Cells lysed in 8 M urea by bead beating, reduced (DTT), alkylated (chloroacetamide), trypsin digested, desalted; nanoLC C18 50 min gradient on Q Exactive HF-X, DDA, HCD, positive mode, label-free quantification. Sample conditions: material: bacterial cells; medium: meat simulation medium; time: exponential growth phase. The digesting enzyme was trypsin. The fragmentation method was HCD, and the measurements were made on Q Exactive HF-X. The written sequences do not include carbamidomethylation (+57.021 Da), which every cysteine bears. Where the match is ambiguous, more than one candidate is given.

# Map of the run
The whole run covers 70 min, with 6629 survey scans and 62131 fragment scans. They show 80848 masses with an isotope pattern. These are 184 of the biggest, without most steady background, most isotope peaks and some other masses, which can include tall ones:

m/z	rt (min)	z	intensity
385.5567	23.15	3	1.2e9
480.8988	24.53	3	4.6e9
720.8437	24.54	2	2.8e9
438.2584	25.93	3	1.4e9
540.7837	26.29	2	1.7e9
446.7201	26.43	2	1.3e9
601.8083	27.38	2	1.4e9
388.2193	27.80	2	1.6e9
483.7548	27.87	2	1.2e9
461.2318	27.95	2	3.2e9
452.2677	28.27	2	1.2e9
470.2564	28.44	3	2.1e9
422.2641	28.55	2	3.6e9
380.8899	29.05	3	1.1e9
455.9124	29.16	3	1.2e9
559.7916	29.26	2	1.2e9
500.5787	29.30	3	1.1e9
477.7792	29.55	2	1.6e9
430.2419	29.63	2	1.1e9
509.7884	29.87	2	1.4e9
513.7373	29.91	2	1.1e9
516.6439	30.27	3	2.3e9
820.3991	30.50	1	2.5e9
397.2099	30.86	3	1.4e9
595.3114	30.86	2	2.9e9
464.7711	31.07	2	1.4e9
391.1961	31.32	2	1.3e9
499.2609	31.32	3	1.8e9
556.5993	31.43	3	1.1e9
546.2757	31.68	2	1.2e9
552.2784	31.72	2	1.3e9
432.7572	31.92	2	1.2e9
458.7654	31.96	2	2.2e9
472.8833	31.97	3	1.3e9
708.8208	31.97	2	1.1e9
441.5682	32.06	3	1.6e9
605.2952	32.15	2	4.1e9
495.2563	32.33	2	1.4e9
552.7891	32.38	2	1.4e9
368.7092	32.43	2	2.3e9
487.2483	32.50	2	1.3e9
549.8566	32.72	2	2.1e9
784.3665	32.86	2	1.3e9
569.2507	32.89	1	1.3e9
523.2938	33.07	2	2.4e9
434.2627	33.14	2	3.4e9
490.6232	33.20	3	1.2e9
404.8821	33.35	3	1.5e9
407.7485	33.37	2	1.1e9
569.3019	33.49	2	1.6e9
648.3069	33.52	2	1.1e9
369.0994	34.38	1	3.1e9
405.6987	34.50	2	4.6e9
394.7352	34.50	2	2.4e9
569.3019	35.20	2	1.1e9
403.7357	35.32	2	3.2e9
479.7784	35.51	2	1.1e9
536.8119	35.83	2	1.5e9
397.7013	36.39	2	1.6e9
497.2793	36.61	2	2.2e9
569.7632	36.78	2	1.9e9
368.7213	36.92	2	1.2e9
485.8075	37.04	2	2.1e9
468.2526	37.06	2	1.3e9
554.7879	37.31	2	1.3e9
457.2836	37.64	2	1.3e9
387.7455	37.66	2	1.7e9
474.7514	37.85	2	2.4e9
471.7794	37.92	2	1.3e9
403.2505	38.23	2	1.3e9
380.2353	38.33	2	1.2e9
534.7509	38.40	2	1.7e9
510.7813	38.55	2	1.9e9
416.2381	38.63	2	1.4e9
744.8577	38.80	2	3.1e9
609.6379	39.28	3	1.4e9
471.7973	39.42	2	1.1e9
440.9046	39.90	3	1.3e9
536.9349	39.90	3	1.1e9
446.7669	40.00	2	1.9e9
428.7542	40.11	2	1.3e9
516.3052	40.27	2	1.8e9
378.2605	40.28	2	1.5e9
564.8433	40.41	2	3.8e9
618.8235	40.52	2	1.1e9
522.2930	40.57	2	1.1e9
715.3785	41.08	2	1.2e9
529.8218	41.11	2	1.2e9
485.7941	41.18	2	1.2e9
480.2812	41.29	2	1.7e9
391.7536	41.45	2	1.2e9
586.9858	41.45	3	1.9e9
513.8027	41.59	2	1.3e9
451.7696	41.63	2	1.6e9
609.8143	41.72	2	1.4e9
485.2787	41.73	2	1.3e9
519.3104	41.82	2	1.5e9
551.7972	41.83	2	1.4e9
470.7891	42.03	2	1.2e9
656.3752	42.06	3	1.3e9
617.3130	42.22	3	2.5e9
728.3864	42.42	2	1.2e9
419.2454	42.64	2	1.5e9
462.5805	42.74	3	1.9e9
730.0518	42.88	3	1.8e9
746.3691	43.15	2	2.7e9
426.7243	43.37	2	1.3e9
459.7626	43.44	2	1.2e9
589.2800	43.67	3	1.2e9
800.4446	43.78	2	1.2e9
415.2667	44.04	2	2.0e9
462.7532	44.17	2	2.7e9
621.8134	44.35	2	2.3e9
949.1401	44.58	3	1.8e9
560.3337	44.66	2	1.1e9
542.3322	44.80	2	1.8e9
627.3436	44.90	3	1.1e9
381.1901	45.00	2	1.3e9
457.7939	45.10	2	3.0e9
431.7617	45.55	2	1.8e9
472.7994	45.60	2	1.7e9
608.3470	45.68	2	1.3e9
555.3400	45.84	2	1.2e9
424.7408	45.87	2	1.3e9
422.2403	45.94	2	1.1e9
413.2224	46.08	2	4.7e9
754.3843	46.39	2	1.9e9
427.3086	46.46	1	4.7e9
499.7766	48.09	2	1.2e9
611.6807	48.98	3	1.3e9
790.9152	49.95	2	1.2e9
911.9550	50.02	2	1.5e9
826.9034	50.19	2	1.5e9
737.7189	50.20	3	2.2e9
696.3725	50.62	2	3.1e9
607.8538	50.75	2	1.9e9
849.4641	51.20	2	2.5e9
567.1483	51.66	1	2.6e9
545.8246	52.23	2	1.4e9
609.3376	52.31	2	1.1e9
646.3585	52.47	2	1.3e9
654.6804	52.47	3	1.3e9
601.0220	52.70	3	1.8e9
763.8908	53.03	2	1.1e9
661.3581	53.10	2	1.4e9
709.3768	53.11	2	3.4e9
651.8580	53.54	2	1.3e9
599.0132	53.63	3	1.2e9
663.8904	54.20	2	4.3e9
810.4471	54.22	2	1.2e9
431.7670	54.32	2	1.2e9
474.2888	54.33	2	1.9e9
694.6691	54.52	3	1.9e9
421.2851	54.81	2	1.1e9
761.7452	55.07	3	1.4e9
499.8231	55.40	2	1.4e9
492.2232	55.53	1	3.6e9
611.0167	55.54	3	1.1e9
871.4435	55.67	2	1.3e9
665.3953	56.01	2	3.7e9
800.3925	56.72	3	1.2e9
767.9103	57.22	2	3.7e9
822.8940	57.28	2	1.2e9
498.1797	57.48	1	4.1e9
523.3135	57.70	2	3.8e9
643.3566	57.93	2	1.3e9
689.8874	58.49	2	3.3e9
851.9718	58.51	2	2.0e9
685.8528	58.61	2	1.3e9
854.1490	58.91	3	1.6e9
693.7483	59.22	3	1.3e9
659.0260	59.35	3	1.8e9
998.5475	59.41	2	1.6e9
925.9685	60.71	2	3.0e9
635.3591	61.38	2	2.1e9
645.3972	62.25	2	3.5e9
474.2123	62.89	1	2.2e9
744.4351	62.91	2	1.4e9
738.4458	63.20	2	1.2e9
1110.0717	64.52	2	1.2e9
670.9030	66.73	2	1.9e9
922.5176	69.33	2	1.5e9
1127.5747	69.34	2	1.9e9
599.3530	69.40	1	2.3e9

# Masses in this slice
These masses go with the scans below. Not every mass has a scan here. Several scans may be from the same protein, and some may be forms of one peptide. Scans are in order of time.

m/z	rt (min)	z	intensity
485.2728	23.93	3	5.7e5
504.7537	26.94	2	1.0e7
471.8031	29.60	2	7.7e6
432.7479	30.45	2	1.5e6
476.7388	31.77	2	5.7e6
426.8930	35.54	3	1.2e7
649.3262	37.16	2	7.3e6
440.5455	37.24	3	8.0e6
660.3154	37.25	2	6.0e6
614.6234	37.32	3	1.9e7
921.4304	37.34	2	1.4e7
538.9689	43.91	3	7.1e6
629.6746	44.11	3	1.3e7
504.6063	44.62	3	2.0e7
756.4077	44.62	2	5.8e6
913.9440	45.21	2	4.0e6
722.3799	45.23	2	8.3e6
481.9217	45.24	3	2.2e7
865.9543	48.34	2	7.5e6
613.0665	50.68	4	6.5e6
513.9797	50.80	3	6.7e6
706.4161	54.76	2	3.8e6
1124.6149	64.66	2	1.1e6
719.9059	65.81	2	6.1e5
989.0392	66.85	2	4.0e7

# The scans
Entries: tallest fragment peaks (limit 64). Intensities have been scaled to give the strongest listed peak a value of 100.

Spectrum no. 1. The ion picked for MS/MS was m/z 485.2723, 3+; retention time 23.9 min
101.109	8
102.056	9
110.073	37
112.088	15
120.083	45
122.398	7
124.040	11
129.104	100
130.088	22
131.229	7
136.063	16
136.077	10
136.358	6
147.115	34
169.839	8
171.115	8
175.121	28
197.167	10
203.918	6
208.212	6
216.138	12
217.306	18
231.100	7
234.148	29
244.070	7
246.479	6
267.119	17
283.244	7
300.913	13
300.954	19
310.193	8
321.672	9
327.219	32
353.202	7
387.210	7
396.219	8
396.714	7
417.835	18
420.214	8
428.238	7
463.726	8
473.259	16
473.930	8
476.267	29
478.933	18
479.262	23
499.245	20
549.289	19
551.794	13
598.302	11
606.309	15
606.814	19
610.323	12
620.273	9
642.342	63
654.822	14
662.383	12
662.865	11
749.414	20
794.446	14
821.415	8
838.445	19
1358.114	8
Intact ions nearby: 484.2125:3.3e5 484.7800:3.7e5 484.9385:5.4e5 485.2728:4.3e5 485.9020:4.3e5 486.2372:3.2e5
Ranking:
1. KINPNHSVETVSK as its M+1 isotope 0.99
Ions assigned:
129.10 y1-H2O
110.07 imm H
147.12 y1
234.15 y2
479.26 precursor-NH3+++
130.09 y1-NH3
749.41 y7
606.81 y11++ M+1
549.29 y10++
478.93 precursor-H2O+++
606.31 y11++
551.79 b10-H2O++
610.32 b11++
662.38 y6
216.14 y2-H2O
662.87 y12++
102.06 imm E
396.22 b7++
101.11 a1
387.21 b7-H2O++

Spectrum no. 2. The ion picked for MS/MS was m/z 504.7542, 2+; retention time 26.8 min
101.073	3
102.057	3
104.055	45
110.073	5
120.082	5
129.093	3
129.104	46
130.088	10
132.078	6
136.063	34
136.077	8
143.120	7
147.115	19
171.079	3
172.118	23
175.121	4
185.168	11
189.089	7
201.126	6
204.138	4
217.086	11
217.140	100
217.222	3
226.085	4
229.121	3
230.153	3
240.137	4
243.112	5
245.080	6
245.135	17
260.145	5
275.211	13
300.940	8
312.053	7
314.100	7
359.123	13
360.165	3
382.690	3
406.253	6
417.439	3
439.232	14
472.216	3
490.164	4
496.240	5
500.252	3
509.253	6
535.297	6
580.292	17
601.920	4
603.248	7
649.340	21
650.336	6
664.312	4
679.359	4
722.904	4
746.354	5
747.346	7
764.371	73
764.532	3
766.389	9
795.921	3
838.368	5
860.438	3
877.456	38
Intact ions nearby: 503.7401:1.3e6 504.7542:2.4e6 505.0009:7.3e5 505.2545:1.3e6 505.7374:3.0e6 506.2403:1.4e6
Ranking:
1. MLDNEMKK 0.99
Ions assigned:
217.14 a2
764.37 y6
129.10 y1-H2O
104.06 imm M
877.46 y7
649.34 y5
147.12 y1
245.14 b2
439.23 y7++
359.12 internal-DNE
275.21 y2
130.09 y1-NH3
747.35 y6-NH3
603.25 b5
406.25 y3
201.13 internal-LD-CO
535.30 y4
260.15 internal-MK
746.35 y6-H2O
496.24 precursor-NH3++
490.16 internal-DNEM
102.06 imm E
229.12 internal-LD
382.69 y6++
360.17 b3
Likely also present: DESVAYGNR [z=2] - y1 175.12, b2 245.08, y4 509.25, y5 580.29, y6 679.36, y7 766.39

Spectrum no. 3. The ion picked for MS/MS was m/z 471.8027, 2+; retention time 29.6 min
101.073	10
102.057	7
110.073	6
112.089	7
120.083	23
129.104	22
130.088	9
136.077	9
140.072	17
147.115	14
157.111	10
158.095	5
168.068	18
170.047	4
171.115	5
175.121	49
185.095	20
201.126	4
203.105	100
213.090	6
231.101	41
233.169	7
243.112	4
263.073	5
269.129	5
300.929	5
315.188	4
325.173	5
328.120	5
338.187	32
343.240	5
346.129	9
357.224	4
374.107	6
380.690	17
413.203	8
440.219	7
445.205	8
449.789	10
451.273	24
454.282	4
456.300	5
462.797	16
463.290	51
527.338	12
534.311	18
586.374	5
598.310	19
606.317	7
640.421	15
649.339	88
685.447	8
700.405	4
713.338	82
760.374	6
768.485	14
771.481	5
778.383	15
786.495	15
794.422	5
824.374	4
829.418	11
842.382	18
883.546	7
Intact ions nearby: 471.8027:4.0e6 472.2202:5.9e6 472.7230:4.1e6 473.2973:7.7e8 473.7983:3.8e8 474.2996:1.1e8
Ranking:
1. RTVVALQR 0.99
Ions assigned:
463.29 precursor-NH3++
175.12 y1
462.80 precursor-H2O++
786.50 y7
640.42 b6
768.49 b7
527.34 b5
157.11 y1-H2O
101.07 imm Q
685.45 y6
112.09 imm R-NH3
158.10 y1-NH3
586.37 y5
456.30 b4
Likely also present: TEDM[Oxidation]IYR [z=2] - b2 231.10, y2 338.19, b3 346.13, y3 451.27, y4 598.31, y5 713.34, y6 842.38

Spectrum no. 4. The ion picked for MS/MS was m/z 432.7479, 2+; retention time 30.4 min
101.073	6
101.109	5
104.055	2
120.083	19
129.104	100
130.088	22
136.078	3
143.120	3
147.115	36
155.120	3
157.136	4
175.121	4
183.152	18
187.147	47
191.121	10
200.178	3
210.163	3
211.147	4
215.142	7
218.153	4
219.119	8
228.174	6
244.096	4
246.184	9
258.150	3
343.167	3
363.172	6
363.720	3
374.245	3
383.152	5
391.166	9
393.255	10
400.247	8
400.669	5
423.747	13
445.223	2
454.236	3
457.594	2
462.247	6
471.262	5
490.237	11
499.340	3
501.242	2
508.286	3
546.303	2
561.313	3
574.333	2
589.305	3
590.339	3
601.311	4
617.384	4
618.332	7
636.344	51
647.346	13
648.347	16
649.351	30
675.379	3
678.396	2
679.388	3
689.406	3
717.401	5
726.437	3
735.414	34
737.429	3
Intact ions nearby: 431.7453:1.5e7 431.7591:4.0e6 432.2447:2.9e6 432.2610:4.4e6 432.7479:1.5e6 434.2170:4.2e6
Ranking:
1. QVFDAKR as its M+1 isotope 0.80
Ions assigned:
636.34 y5
735.41 y6
120.08 imm F
490.24 b4
618.33 y5-H2O
101.07 a1
471.26 y4-H2O
717.40 y6-H2O
175.12 y1
374.25 y3

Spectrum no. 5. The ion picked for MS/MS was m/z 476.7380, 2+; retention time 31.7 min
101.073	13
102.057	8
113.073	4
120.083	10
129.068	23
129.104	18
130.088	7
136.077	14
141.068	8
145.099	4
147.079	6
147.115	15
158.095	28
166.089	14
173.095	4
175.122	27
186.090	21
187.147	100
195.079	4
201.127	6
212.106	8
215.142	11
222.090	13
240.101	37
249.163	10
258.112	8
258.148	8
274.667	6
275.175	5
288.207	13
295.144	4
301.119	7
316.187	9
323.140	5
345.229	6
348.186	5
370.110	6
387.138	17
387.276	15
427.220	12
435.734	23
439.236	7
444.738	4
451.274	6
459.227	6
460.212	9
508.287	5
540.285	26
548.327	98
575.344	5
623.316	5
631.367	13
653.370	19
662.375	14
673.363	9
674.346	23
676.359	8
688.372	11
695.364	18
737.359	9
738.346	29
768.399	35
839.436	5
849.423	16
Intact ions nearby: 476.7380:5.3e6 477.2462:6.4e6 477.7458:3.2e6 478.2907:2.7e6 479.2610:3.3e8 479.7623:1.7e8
Ranking:
1. EQM[Oxidation]PYLR 0.90
Ions assigned:
548.33 y4
240.10 b2-H2O
158.10 y1-NH3
175.12 y1
695.36 y5
387.14 b3-H2O
136.08 imm Y
631.37 y5-CH4SO
288.21 y2
101.07 imm Q
316.19 y5-CH4SO++
258.11 b2
102.06 a1
274.67 y4++
451.27 y3
348.19 y5++
444.74 precursor-CH4SO++

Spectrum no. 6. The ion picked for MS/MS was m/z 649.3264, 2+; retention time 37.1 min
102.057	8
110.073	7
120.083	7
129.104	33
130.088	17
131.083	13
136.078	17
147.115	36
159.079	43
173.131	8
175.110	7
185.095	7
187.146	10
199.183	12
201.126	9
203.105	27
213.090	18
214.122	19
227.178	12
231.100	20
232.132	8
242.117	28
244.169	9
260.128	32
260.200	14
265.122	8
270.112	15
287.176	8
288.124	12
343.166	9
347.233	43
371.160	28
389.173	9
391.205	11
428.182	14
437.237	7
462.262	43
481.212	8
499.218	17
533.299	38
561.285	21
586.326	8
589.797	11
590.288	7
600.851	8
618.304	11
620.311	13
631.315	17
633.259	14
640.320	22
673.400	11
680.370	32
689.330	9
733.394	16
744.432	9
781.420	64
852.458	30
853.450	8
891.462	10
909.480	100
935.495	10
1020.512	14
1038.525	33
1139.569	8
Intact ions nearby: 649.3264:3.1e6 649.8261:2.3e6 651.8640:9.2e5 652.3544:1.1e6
Ranking:
1. TGTEGASFAESIK 0.99
Ions assigned:
909.48 y9
781.42 y7
159.08 b2
347.23 y3
147.12 y1
129.10 y1-H2O
1038.53 y10
260.13 b3
852.46 y8
371.16 b4-H2O
242.12 b3-H2O
203.11 internal-TE-CO
640.32 precursor-H2O++
561.29 y11-H2O++
231.10 internal-TE
213.09 internal-TE-H2O
130.09 y1-NH3
499.22 b6-H2O
270.11 internal-GTE-H2O
1020.51 y10-H2O
260.20 y2
428.18 b5-H2O
131.08 a2
288.12 internal-GTE
589.80 y12-H2O++
891.46 y9-H2O
389.17 b4
201.13 internal-SI
102.06 imm E
1139.57 y11
232.13 a3
173.13 internal-SI-CO
120.08 imm F
590.29 y12-NH3++

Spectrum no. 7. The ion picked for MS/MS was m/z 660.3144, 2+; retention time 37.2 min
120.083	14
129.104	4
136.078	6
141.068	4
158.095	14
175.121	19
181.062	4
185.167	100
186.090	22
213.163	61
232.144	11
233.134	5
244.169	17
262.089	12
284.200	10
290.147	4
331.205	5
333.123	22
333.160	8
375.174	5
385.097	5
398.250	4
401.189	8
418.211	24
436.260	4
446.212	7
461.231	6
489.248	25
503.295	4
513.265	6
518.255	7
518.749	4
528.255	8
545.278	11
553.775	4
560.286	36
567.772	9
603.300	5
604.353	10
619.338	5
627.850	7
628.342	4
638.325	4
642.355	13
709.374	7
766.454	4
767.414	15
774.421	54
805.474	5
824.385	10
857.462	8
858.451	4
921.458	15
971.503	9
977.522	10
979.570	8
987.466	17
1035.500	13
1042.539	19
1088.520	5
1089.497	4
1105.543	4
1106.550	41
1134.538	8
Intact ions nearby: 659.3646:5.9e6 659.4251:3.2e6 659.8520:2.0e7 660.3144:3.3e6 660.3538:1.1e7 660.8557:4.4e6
Ranking:
1. NAFYDAYKDGR 0.99
Ions assigned:
186.09 b2
175.12 y1
987.47 y8
158.10 a2
120.08 imm F
232.14 y2
567.77 y9++
1134.54 y9
333.16 b3
709.37 y6
136.08 imm Y
Likely also present: LVANM[Oxidation]ITAAGADR [z=2] - b2 213.16, b3 284.20, y2 290.15, y4 418.21, y5 489.25, y6 560.29, y8 774.42, y9 921.46, y10 1035.50

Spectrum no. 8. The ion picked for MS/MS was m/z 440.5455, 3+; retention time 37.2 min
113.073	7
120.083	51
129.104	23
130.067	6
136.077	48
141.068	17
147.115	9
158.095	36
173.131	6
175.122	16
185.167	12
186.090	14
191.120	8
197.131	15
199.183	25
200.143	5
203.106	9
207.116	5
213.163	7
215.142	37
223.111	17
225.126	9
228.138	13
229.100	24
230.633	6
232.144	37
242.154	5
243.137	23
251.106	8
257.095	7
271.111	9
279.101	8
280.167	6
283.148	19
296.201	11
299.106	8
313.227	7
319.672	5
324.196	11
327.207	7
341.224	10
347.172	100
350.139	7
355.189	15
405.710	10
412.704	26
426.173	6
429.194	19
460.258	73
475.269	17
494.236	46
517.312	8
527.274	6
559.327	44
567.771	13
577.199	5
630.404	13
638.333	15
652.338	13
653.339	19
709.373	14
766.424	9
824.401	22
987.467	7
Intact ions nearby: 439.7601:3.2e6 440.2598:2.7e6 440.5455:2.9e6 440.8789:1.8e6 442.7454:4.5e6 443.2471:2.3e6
The same neutral mass as scan 7, at another charge and at about the same time. The peaks in common include that scan's b2, y1, y2, y6, y8 and y9++.
Ranking:
1. NAFYDAYKDGR 0.99
Ions assigned:
347.17 y3
120.08 imm F
136.08 imm Y
494.24 y8++
232.14 y2
158.10 a2
412.70 y7++
824.40 y7
475.27 y4
175.12 y1
355.19 y6++
638.33 y5
709.37 y6
186.09 b2
567.77 y9++
279.10 internal-YD
251.11 internal-YD-CO
350.14 internal-YDA
987.47 y8
426.17 internal-FYD
319.67 y5++

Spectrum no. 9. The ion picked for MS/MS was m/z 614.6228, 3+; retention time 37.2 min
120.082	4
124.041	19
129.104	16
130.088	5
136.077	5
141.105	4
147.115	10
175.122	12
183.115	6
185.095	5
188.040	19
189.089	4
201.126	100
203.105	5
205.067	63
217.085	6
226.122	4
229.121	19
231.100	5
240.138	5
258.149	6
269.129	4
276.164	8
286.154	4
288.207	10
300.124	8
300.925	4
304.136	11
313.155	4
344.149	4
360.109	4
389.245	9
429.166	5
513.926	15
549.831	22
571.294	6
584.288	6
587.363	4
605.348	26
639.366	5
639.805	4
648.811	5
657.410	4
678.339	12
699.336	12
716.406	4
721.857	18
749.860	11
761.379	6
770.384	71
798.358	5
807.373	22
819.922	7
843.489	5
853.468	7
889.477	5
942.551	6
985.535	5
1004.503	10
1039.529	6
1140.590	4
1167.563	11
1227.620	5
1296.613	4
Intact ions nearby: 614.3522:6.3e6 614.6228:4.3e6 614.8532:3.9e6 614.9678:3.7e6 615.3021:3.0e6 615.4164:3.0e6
Ranking:
1. DLDTTEYDEENKIEK 0.99
Ions assigned:
201.13 a2
807.37 y13++
229.12 b2
129.10 y1-H2O
699.34 y11++
1167.56 y9
749.86 y12++
1004.50 y8
147.12 y1
389.25 y3
584.29 y9++
258.15 y2-H2O
889.48 y7
136.08 imm Y
130.09 y1-NH3
648.81 y10++
639.81 y10-H2O++
1296.61 y10
344.15 b3
Likely also present: GM[Oxidation]VPSGASTGEHEAVELR [z=3] - y1 175.12, b2 205.07, y2 288.21, b3 304.14, y5 587.36, y6 716.41, y7 853.47, y9 1039.53, y11 1227.62

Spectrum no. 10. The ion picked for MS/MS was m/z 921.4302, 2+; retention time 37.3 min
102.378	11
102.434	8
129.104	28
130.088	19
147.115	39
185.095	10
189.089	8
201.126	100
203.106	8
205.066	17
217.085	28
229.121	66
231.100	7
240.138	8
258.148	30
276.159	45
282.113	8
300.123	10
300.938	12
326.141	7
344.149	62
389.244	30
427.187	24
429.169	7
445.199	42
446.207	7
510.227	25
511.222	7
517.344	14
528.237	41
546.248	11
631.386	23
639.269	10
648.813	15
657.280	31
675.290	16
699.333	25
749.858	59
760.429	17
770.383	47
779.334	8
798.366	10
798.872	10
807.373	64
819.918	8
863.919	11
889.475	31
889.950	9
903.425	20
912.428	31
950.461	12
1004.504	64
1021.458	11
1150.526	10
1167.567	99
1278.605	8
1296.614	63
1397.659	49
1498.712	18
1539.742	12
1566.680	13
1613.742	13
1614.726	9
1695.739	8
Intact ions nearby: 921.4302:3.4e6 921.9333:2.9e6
Same neutral mass as scan 9, in a different charge state and at about the same time. The peaks in common include that scan's y7, y8, y9, y10, y10++, y11++, y12++ and y13++.
Ranking:
1. DLDTTEYDEENKIEK 0.99
Ions assigned:
201.13 a2
1167.57 y9
229.12 b2
807.37 y13++
1004.50 y8
1296.61 y10
344.15 b3
749.86 y12++
1397.66 y11
276.16 y2
445.20 b4
528.24 b5-H2O
147.12 y1
912.43 precursor-H2O++
657.28 b6-H2O
889.48 y7
389.24 y3
258.15 y2-H2O
129.10 y1-H2O
217.09 internal-DT
699.33 y11++
427.19 b4-H2O
631.39 y5
130.09 y1-NH3
1498.71 y12
760.43 y6
675.29 b6
648.81 y10++
517.34 y4
1613.74 y13
546.25 b5
863.92 y14++
798.87 y13-H2O++ M+1
185.10 internal-TT-H2O
798.37 y13-H2O++
203.11 internal-TT
1278.61 y10-H2O
189.09 internal-DT-CO
1695.74 b14
231.10 internal-TE
326.14 b3-H2O

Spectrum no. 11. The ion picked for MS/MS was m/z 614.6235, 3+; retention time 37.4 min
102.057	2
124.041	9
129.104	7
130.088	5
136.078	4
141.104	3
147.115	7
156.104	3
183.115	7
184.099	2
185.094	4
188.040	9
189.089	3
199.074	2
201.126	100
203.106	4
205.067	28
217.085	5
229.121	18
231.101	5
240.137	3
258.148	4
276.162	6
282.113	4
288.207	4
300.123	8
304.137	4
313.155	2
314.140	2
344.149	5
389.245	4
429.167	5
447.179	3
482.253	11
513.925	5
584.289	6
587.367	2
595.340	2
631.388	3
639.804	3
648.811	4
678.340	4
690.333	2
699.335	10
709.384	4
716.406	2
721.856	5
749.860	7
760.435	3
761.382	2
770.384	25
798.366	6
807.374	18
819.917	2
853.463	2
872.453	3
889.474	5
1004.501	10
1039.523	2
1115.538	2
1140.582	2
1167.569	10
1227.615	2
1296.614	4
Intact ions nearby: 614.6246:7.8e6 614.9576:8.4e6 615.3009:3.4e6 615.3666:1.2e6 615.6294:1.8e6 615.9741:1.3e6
Same precursor as scan 9 and at about the same time. Shared peaks include that scan's y8, y9, y9++, y10, y10++, y11++, y12++ and y13++.
Ranking:
1. DLDTTEYDEENKIEK 0.99
Ions assigned:
201.13 a2
229.12 b2
807.37 y13++
1167.57 y9
699.34 y11++
1004.50 y8
147.12 y1
749.86 y12++
129.10 y1-H2O
584.29 y9++
798.37 y13-H2O++
276.16 y2
231.10 internal-TE
217.09 internal-DT
130.09 y1-NH3
889.47 y7
344.15 b3
203.11 internal-TT
185.09 internal-TT-H2O
258.15 y2-H2O
648.81 y10++
136.08 imm Y
1296.61 y10
389.25 y3
872.45 y7-NH3
189.09 internal-DT-CO
760.44 y6
639.80 y10-H2O++
447.18 internal-DTTE
631.39 y5
199.07 internal-DT-H2O
102.06 imm E
690.33 y11-H2O++
Likely also present: GM[Oxidation]VPSGASTGEHEAVELR [z=3] - b2 205.07, y2 288.21, b3 304.14, y6 716.41, y7 853.46, y10 1140.58, y11 1227.62

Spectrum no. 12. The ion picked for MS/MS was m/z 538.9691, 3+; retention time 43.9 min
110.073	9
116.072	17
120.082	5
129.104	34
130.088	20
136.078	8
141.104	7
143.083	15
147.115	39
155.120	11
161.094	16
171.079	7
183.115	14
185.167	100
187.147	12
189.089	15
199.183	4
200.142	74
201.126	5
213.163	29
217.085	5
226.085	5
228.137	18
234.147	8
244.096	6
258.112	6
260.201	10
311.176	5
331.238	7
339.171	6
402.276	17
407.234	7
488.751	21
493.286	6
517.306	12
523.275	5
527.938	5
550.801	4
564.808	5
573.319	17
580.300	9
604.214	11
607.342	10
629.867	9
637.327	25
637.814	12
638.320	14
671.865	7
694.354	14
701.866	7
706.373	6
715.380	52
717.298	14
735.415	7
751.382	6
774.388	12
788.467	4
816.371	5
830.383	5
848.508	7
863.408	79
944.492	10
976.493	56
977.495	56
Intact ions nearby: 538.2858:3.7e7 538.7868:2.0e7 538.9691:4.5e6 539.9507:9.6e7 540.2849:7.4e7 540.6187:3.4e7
Ranking:
1. ENLINDKEQALLSK 0.90
Ions assigned:
147.12 y1
129.10 y1-H2O
130.09 y1-NH3
573.32 y10++
629.87 y11++
234.15 y2
339.17 b3-H2O
244.10 b2
226.09 b2-H2O
564.81 y10-NH3++
788.47 y7

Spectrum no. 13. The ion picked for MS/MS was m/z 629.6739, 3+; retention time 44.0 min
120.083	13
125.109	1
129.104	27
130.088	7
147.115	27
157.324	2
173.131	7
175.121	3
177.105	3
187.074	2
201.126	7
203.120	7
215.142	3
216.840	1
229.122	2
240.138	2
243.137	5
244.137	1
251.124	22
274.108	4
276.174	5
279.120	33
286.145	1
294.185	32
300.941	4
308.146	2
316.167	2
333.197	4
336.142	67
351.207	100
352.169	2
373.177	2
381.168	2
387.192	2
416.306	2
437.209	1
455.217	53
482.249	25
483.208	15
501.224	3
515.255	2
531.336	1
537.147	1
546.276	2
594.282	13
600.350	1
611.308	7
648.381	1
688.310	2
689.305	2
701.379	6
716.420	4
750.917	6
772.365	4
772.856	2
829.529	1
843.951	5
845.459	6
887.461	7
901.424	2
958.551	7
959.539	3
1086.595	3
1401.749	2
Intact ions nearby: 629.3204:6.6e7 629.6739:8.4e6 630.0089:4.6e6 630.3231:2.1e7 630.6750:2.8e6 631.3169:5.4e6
Ranking:
1. LSGEVSDLQLENADLKR 0.90
Ions assigned:
201.13 b2
958.55 y8
887.46 y16++
173.13 a2
845.46 y7
750.92 y13++
701.38 y12++
843.95 y15++
716.42 y6
175.12 y1
1086.60 y9
240.14 b3-H2O
416.31 y3
387.19 b4
1401.75 y12
600.35 y10++
531.34 y4

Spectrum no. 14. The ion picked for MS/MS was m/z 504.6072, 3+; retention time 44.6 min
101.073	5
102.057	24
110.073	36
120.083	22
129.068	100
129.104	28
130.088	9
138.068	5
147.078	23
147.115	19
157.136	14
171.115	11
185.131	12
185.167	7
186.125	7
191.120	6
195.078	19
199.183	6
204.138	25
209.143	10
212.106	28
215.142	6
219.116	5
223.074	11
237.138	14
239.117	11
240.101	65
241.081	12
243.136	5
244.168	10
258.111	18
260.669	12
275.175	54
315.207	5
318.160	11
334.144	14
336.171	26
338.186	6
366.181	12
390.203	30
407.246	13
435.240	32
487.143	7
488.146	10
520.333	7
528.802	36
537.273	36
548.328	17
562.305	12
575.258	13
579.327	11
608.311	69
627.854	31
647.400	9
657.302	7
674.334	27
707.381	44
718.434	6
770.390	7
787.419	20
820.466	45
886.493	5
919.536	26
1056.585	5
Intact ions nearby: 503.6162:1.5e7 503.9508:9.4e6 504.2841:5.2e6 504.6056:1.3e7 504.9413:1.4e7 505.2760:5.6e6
Ranking:
1. EQPTHVLVAFDAGK 0.99
Ions assigned:
129.07 internal-AG
608.31 y6
240.10 b2-H2O
275.18 y3
820.47 y8
707.38 y7
537.27 y5
528.80 y10++
110.07 imm H
435.24 internal-PTHV
627.85 y12++
390.20 y4
129.10 y1-H2O
674.33 b6-H2O
919.54 y9
336.17 internal-PTH
204.14 y2
102.06 a1
120.08 imm F
787.42 b7-H2O
147.12 y1
258.11 b2
548.33 internal-PTHVL
237.14 internal-HV
334.14 internal-AFD
575.26 b5-H2O
171.12 internal-VA
239.12 internal-TH
318.16 internal-PTH-H2O
579.33 y11++
209.14 internal-HV-CO
130.09 y1-NH3
186.13 y2-H2O
191.12 internal-AF-CO
338.19 internal-THV
886.49 b8-H2O
219.12 internal-AF
101.07 imm Q

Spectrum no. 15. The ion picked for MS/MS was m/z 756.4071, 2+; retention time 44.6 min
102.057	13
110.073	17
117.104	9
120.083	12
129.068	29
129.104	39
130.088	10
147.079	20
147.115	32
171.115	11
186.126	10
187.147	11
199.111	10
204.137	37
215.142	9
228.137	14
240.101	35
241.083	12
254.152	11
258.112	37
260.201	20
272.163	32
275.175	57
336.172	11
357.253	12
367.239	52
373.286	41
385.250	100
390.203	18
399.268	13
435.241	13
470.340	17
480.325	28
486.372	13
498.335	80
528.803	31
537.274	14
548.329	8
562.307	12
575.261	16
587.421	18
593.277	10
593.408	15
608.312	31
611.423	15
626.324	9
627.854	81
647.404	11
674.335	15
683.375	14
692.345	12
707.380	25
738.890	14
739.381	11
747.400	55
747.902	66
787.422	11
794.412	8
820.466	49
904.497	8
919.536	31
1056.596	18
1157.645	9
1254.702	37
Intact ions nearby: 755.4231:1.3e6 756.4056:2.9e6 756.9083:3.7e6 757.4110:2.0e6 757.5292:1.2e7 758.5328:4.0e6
Same neutral mass as scan 14, in a different charge state and at about the same time. Recurring here: scan 14's y4, y5, y6, y7, y8, y9, y10++ and y12++.
Ranking:
1. EQPTHVLVAFDAGK 0.99
Ions assigned:
627.85 y12++
747.90 precursor-H2O++ M+1
275.18 y3
747.40 precursor-H2O++
820.47 y8
129.10 y1-H2O
204.14 y2
258.11 b2
1254.70 y12
240.10 b2-H2O
147.12 y1
919.54 y9
528.80 y10++
608.31 y6
129.07 internal-AG
707.38 y7
1056.60 y10
390.20 y4
110.07 imm H
575.26 b5-H2O
674.34 b6-H2O
683.38 y13-NH3++
537.27 y5
435.24 internal-PTHV
102.06 a1
120.08 imm F
692.35 b6
241.08 b2-NH3
171.12 internal-VA
787.42 b7-H2O
336.17 internal-PTH
130.09 y1-NH3
593.28 b5
199.11 internal-PT
186.13 y2-H2O
1157.65 y11
904.50 b8
548.33 internal-PTHVL

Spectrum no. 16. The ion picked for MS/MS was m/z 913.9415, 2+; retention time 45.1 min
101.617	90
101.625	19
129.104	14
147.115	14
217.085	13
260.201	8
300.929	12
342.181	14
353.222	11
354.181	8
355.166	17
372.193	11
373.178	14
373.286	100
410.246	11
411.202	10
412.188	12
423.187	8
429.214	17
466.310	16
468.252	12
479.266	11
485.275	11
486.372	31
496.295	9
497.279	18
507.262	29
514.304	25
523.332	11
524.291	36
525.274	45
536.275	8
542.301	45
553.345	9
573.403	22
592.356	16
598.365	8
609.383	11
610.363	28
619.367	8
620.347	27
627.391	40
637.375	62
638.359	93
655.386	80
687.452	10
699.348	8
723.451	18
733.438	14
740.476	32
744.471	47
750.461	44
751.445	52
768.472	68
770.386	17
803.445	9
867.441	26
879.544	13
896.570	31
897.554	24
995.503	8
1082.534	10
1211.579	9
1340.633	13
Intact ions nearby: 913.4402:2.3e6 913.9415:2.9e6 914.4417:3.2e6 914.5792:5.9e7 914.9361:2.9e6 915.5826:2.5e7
Ranking:
1. GVSEIEENTPAYLM[Oxidation]EK as its M+1 isotope 0.90
Ions assigned:
867.44 y7
355.17 b4-H2O
770.39 y6
129.10 a2
147.12 y1
373.18 b4
1340.63 y11
468.25 b5-H2O
1082.53 y9
1211.58 y10
803.45 y7-CH4SO
699.35 y5

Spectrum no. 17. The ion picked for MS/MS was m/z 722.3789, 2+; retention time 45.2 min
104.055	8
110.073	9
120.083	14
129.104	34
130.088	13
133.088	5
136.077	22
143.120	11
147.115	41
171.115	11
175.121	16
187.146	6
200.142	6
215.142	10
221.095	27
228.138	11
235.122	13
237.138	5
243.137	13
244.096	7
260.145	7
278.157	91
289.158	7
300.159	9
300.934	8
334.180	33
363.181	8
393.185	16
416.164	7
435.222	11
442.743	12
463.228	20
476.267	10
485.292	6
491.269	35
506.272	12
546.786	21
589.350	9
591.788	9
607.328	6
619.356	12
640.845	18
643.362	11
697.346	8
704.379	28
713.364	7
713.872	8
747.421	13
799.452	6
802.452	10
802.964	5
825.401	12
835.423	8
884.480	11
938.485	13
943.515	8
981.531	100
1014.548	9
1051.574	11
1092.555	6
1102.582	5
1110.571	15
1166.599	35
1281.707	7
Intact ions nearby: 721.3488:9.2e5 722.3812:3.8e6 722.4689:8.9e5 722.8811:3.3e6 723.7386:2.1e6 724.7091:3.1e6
Ranking:
1. YGIEPHQIIDMK 0.99
Ions assigned:
981.53 y8
278.16 y2
147.12 y1
1166.60 b10
491.27 y8++
129.10 y1-H2O
334.18 b3
704.38 internal-PHQIID
221.10 b2
136.08 imm Y
546.79 y9-H2O++
463.23 b4
640.85 y11++
393.19 y3
1110.57 y9
938.49 b8
130.09 y1-NH3
243.14 internal-IE
235.12 internal-PH
747.42 y6
506.27 y4
619.36 y5
825.40 b7
442.74 y7++
884.48 y7
1051.57 b9
171.12 internal-GI
143.12 internal-GI-CO
215.14 internal-IE-CO
476.27 internal-PHQI
110.07 imm H
300.16 internal-GIE
589.35 internal-PHQII
363.18 internal-PHQ
104.06 imm M
697.35 b6
260.15 y2-H2O
1092.56 y9-H2O

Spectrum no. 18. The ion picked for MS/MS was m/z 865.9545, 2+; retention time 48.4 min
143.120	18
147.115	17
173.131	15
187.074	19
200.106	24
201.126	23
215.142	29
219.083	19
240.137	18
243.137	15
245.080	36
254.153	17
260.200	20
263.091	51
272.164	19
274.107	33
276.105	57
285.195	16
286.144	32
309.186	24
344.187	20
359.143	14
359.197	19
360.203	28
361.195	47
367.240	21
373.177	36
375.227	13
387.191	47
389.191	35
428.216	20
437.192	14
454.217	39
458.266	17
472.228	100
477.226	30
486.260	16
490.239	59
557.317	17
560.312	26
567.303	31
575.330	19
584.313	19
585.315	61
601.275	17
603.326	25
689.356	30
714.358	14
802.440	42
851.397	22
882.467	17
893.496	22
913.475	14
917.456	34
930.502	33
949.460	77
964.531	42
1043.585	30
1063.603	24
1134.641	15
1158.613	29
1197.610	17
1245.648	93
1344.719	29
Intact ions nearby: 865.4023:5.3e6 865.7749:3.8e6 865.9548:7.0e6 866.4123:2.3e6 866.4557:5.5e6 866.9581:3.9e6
Against scan 13, this peptide measures about 156.11 Da lighter. Recurring here: scan 13's b2 and b4. Moved by the same mass: scan 13's y3 to 260.20 (y2 here), y4 to 375.23 (y3 here), y6 to 560.31 (y5 here), y7 to 689.36 (y6 here), y8 to 802.44 (y7 here).
Ranking:
1. LSGEVSDLQLENADLK 0.99
Ions assigned:
1245.65 y11
387.19 b4
802.44 y7
373.18 internal-SGEV
930.50 y8
274.11 internal-SGE
286.14 internal-GEV
689.36 y6
1043.59 y9
1158.61 y10
1344.72 y12
560.31 y5
201.13 b2
428.22 internal-LENA
260.20 y2
359.20 a4
240.14 b3-H2O
147.12 y1
458.27 a5
486.26 b5
173.13 a2
913.48 y8-NH3
375.23 y3
Likely also present: YTSSGTAVASFTVAVNR [z=2] - y8 893.50, y9 964.53, y10 1063.60, y11 1134.64

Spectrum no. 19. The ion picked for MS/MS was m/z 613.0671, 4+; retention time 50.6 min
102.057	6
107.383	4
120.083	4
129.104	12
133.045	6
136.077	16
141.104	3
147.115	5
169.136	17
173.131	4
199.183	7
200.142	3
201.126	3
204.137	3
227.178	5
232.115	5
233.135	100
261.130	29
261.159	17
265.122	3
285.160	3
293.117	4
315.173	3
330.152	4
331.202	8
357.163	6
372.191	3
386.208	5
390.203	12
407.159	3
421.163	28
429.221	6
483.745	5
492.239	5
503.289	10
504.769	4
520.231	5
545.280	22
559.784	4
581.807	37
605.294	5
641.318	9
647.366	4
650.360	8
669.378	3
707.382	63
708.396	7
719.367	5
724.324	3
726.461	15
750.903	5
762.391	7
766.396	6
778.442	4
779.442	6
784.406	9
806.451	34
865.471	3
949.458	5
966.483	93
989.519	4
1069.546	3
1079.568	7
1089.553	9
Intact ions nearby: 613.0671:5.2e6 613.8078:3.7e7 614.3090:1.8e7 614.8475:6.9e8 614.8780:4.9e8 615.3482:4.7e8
Ranking:
1. LLHEFGSVEGVYENIDGMKPSK 0.90
Ions assigned:
136.08 imm Y
129.10 y1-H2O
784.41 b7
641.32 y11++
331.20 y3
762.39 y7
199.18 a2
766.40 b7-H2O
102.06 imm E
147.12 y1
227.18 b2
719.37 y13++
647.37 y6
120.08 imm F
559.78 y10++
989.52 y9
865.47 b8-H2O
1069.55 b10

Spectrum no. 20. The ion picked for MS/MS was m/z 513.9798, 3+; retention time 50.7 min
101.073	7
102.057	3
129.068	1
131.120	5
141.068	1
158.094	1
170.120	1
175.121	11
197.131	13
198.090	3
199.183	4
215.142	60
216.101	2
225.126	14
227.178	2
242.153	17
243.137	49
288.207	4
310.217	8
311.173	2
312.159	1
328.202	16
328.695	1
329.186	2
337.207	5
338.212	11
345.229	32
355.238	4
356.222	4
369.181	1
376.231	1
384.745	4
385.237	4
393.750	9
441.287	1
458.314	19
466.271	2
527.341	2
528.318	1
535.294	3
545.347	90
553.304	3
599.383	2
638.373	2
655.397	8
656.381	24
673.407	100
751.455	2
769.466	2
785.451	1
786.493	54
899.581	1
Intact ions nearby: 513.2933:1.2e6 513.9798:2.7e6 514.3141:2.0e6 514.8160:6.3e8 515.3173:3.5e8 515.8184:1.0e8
Ranking:
1. KLATIEVDAPLEIK 0.60
Ions assigned:
102.06 imm E
599.38 y5
785.45 y7

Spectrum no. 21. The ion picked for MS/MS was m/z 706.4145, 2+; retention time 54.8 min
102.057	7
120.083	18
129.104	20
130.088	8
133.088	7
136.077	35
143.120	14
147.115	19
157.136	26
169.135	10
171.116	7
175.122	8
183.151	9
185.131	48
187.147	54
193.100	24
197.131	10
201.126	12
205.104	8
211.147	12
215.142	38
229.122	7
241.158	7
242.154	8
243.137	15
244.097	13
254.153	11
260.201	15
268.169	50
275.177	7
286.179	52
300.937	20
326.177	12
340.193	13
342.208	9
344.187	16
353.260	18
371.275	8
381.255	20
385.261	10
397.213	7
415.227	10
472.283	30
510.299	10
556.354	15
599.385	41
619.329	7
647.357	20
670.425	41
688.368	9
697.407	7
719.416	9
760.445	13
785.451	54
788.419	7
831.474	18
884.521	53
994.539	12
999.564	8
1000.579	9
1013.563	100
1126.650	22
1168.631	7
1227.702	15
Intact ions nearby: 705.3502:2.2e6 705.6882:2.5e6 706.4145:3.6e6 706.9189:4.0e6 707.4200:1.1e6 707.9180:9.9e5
Ranking:
1. LATIEVDAPLEIK 0.99
Ions assigned:
1013.56 y9
187.15 internal-TI-CO
785.45 y7
884.52 y8
286.18 b3
268.17 b3-H2O
185.13 b2
670.43 y6
599.39 y5
215.14 internal-TI
157.14 a2
1126.65 y10
381.26 b4-H2O
129.10 y1-H2O
147.12 y1
344.19 internal-TIE
243.14 internal-IE
1227.70 y11
260.20 y2
340.19 internal-PLE
201.13 internal-EV-CO
211.15 internal-PL
326.18 internal-TIE-H2O
510.30 b5-H2O
415.23 internal-ATIE
197.13 internal-TI-H2O
342.21 internal-IEV
183.15 internal-PL-CO
130.09 y1-NH3
397.21 internal-DAPL
697.41 precursor-H2O++
102.06 imm E
229.12 internal-EV

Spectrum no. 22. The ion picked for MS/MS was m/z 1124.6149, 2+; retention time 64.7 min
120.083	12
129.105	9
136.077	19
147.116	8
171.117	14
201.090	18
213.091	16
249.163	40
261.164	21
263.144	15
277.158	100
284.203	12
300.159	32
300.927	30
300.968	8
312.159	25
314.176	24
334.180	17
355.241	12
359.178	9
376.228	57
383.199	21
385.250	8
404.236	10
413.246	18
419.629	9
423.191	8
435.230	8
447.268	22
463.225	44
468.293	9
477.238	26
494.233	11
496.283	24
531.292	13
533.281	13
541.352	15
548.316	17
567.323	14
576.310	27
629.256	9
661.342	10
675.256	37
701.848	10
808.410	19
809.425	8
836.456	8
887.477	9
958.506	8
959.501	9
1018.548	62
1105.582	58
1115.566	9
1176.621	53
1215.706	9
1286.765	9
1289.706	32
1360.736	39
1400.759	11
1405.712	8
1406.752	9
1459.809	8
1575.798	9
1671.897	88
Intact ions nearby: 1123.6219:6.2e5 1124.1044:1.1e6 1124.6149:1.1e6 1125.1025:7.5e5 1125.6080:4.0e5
Ranking:
1. IYVAEPDVALASPIFQEWAK as its M+1 isotope 0.90
Ions assigned:
277.16 b2
1671.90 y15
1018.55 y8
1105.58 y9
376.23 b3
1176.62 y10
463.23 internal-YVAE
249.16 a2
1360.74 y12
1289.71 y11
300.16 internal-VAE
576.31 b5
312.16 internal-PDV
496.28 internal-PDVAL
447.27 b4
261.16 internal-IF
383.20 internal-PDVA
136.08 imm Y
808.41 y6
201.09 internal-AE
548.32 a5
334.18 internal-YVA
213.09 internal-PD
263.14 internal-YV
171.12 internal-VA
567.32 internal-PDVALA
533.28 y4
355.24 internal-VALA
284.20 internal-VAL
120.08 imm F
661.34 y5
404.24 y3
959.50 b9 M+1
129.11 y1-H2O
958.51 b9
1459.81 y13
147.12 y1
836.46 y15++

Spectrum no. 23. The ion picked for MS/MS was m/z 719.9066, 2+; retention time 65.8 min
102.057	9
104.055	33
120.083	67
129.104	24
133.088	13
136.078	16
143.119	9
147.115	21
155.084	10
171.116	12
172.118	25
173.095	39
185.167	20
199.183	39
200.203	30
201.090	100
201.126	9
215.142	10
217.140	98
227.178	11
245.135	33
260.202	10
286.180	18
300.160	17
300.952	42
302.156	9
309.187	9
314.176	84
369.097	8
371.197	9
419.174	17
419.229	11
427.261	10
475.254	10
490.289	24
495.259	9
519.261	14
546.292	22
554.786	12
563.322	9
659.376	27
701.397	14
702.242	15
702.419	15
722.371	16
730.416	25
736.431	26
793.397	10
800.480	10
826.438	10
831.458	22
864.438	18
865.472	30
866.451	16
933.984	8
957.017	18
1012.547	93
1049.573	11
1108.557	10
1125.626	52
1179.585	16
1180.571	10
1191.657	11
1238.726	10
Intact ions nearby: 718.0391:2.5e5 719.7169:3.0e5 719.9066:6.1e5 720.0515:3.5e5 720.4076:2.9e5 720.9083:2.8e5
Ranking:
1. AEIIFEFVTELK 0.99
Ions assigned:
201.09 b2
1012.55 y8
314.18 b3
120.08 imm F
1125.63 y9
173.10 a2
199.18 internal-II-CO
865.47 y7
736.43 y6
490.29 y4
129.10 y1-H2O
147.12 y1
286.18 a3
1179.59 b10
227.18 internal-II
1238.73 y10
427.26 b4
260.20 y2
201.13 internal-VT
102.06 imm E
563.32 y9++
Likely also present: MLADIAVHDAAAFTALAEQAK [z=3] - b2 245.14, y4 475.25, y5 546.29, y6 659.38, y7 730.42, y10 1049.57, b11 1108.56, y12 1191.66

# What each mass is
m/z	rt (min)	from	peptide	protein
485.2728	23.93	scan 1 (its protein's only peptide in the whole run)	KINPNHSVETVSK as its M+1 isotope	DUF3899 domain-containing protein (A0AAW9KCR2) (rests on one peptide)
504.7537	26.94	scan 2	MLDNEMKK	polA
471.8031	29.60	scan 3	RTVVALQR	polA
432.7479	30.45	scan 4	QVFDAKR as its M+1 isotope (uncertain)	polA, if the peptide is right
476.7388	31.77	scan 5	EQM[Oxidation]PYLR	polA
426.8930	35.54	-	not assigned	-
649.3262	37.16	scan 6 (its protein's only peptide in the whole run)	TGTEGASFAESIK	Glutamine ABC transporter substrate-binding protein GlnH (A0A1D2L6T5) (rests on one peptide)
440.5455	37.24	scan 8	NAFYDAYKDGR	polA
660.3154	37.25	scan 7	NAFYDAYKDGR	polA
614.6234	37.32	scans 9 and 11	DLDTTEYDEENKIEK	polA
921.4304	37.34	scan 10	DLDTTEYDEENKIEK	polA
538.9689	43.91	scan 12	ENLINDKEQALLSK	polA
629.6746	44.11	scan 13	LSGEVSDLQLENADLKR	Uncharacterized protein (Q84EC4)
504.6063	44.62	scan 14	EQPTHVLVAFDAGK	polA
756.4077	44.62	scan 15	EQPTHVLVAFDAGK	polA
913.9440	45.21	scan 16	GVSEIEENTPAYLM[Oxidation]EK as its M+1 isotope	polA
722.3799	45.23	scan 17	YGIEPHQIIDMK	polA
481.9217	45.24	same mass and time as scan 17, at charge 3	YGIEPHQIIDMK	polA
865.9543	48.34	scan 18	LSGEVSDLQLENADLK	Uncharacterized protein (Q84EC4)
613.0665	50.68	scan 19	LLHEFGSVEGVYENIDGMKPSK	polA
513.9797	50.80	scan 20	KLATIEVDAPLEIK (uncertain)	polA, if the peptide is right
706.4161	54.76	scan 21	LATIEVDAPLEIK	polA
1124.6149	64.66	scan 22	IYVAEPDVALASPIFQEWAK as its M+1 isotope	polA
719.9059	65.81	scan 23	AEIIFEFVTELK	polA
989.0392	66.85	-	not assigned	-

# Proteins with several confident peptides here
- Scans 2, 3, 5, 7, 8, 9, 10, 11, 12, 14, 15, 16, 17, 19, 21, 22 and 23: 13 peptides of DNA polymerase I (polA, A0AAW9K2K1). These scans cover residues 47-68, 73-83, 92-98, 159-186, 210-231, 234-247, 249-261, 290-316, 351-370 and 383-390 of its 886 residues. Scans 4 and 20 may belong here too.
- Scans 13 and 18: 2 peptides of Uncharacterized protein (BN424_pa0060, Q84EC4). These scans cover residues 36-52 of its 62 residues.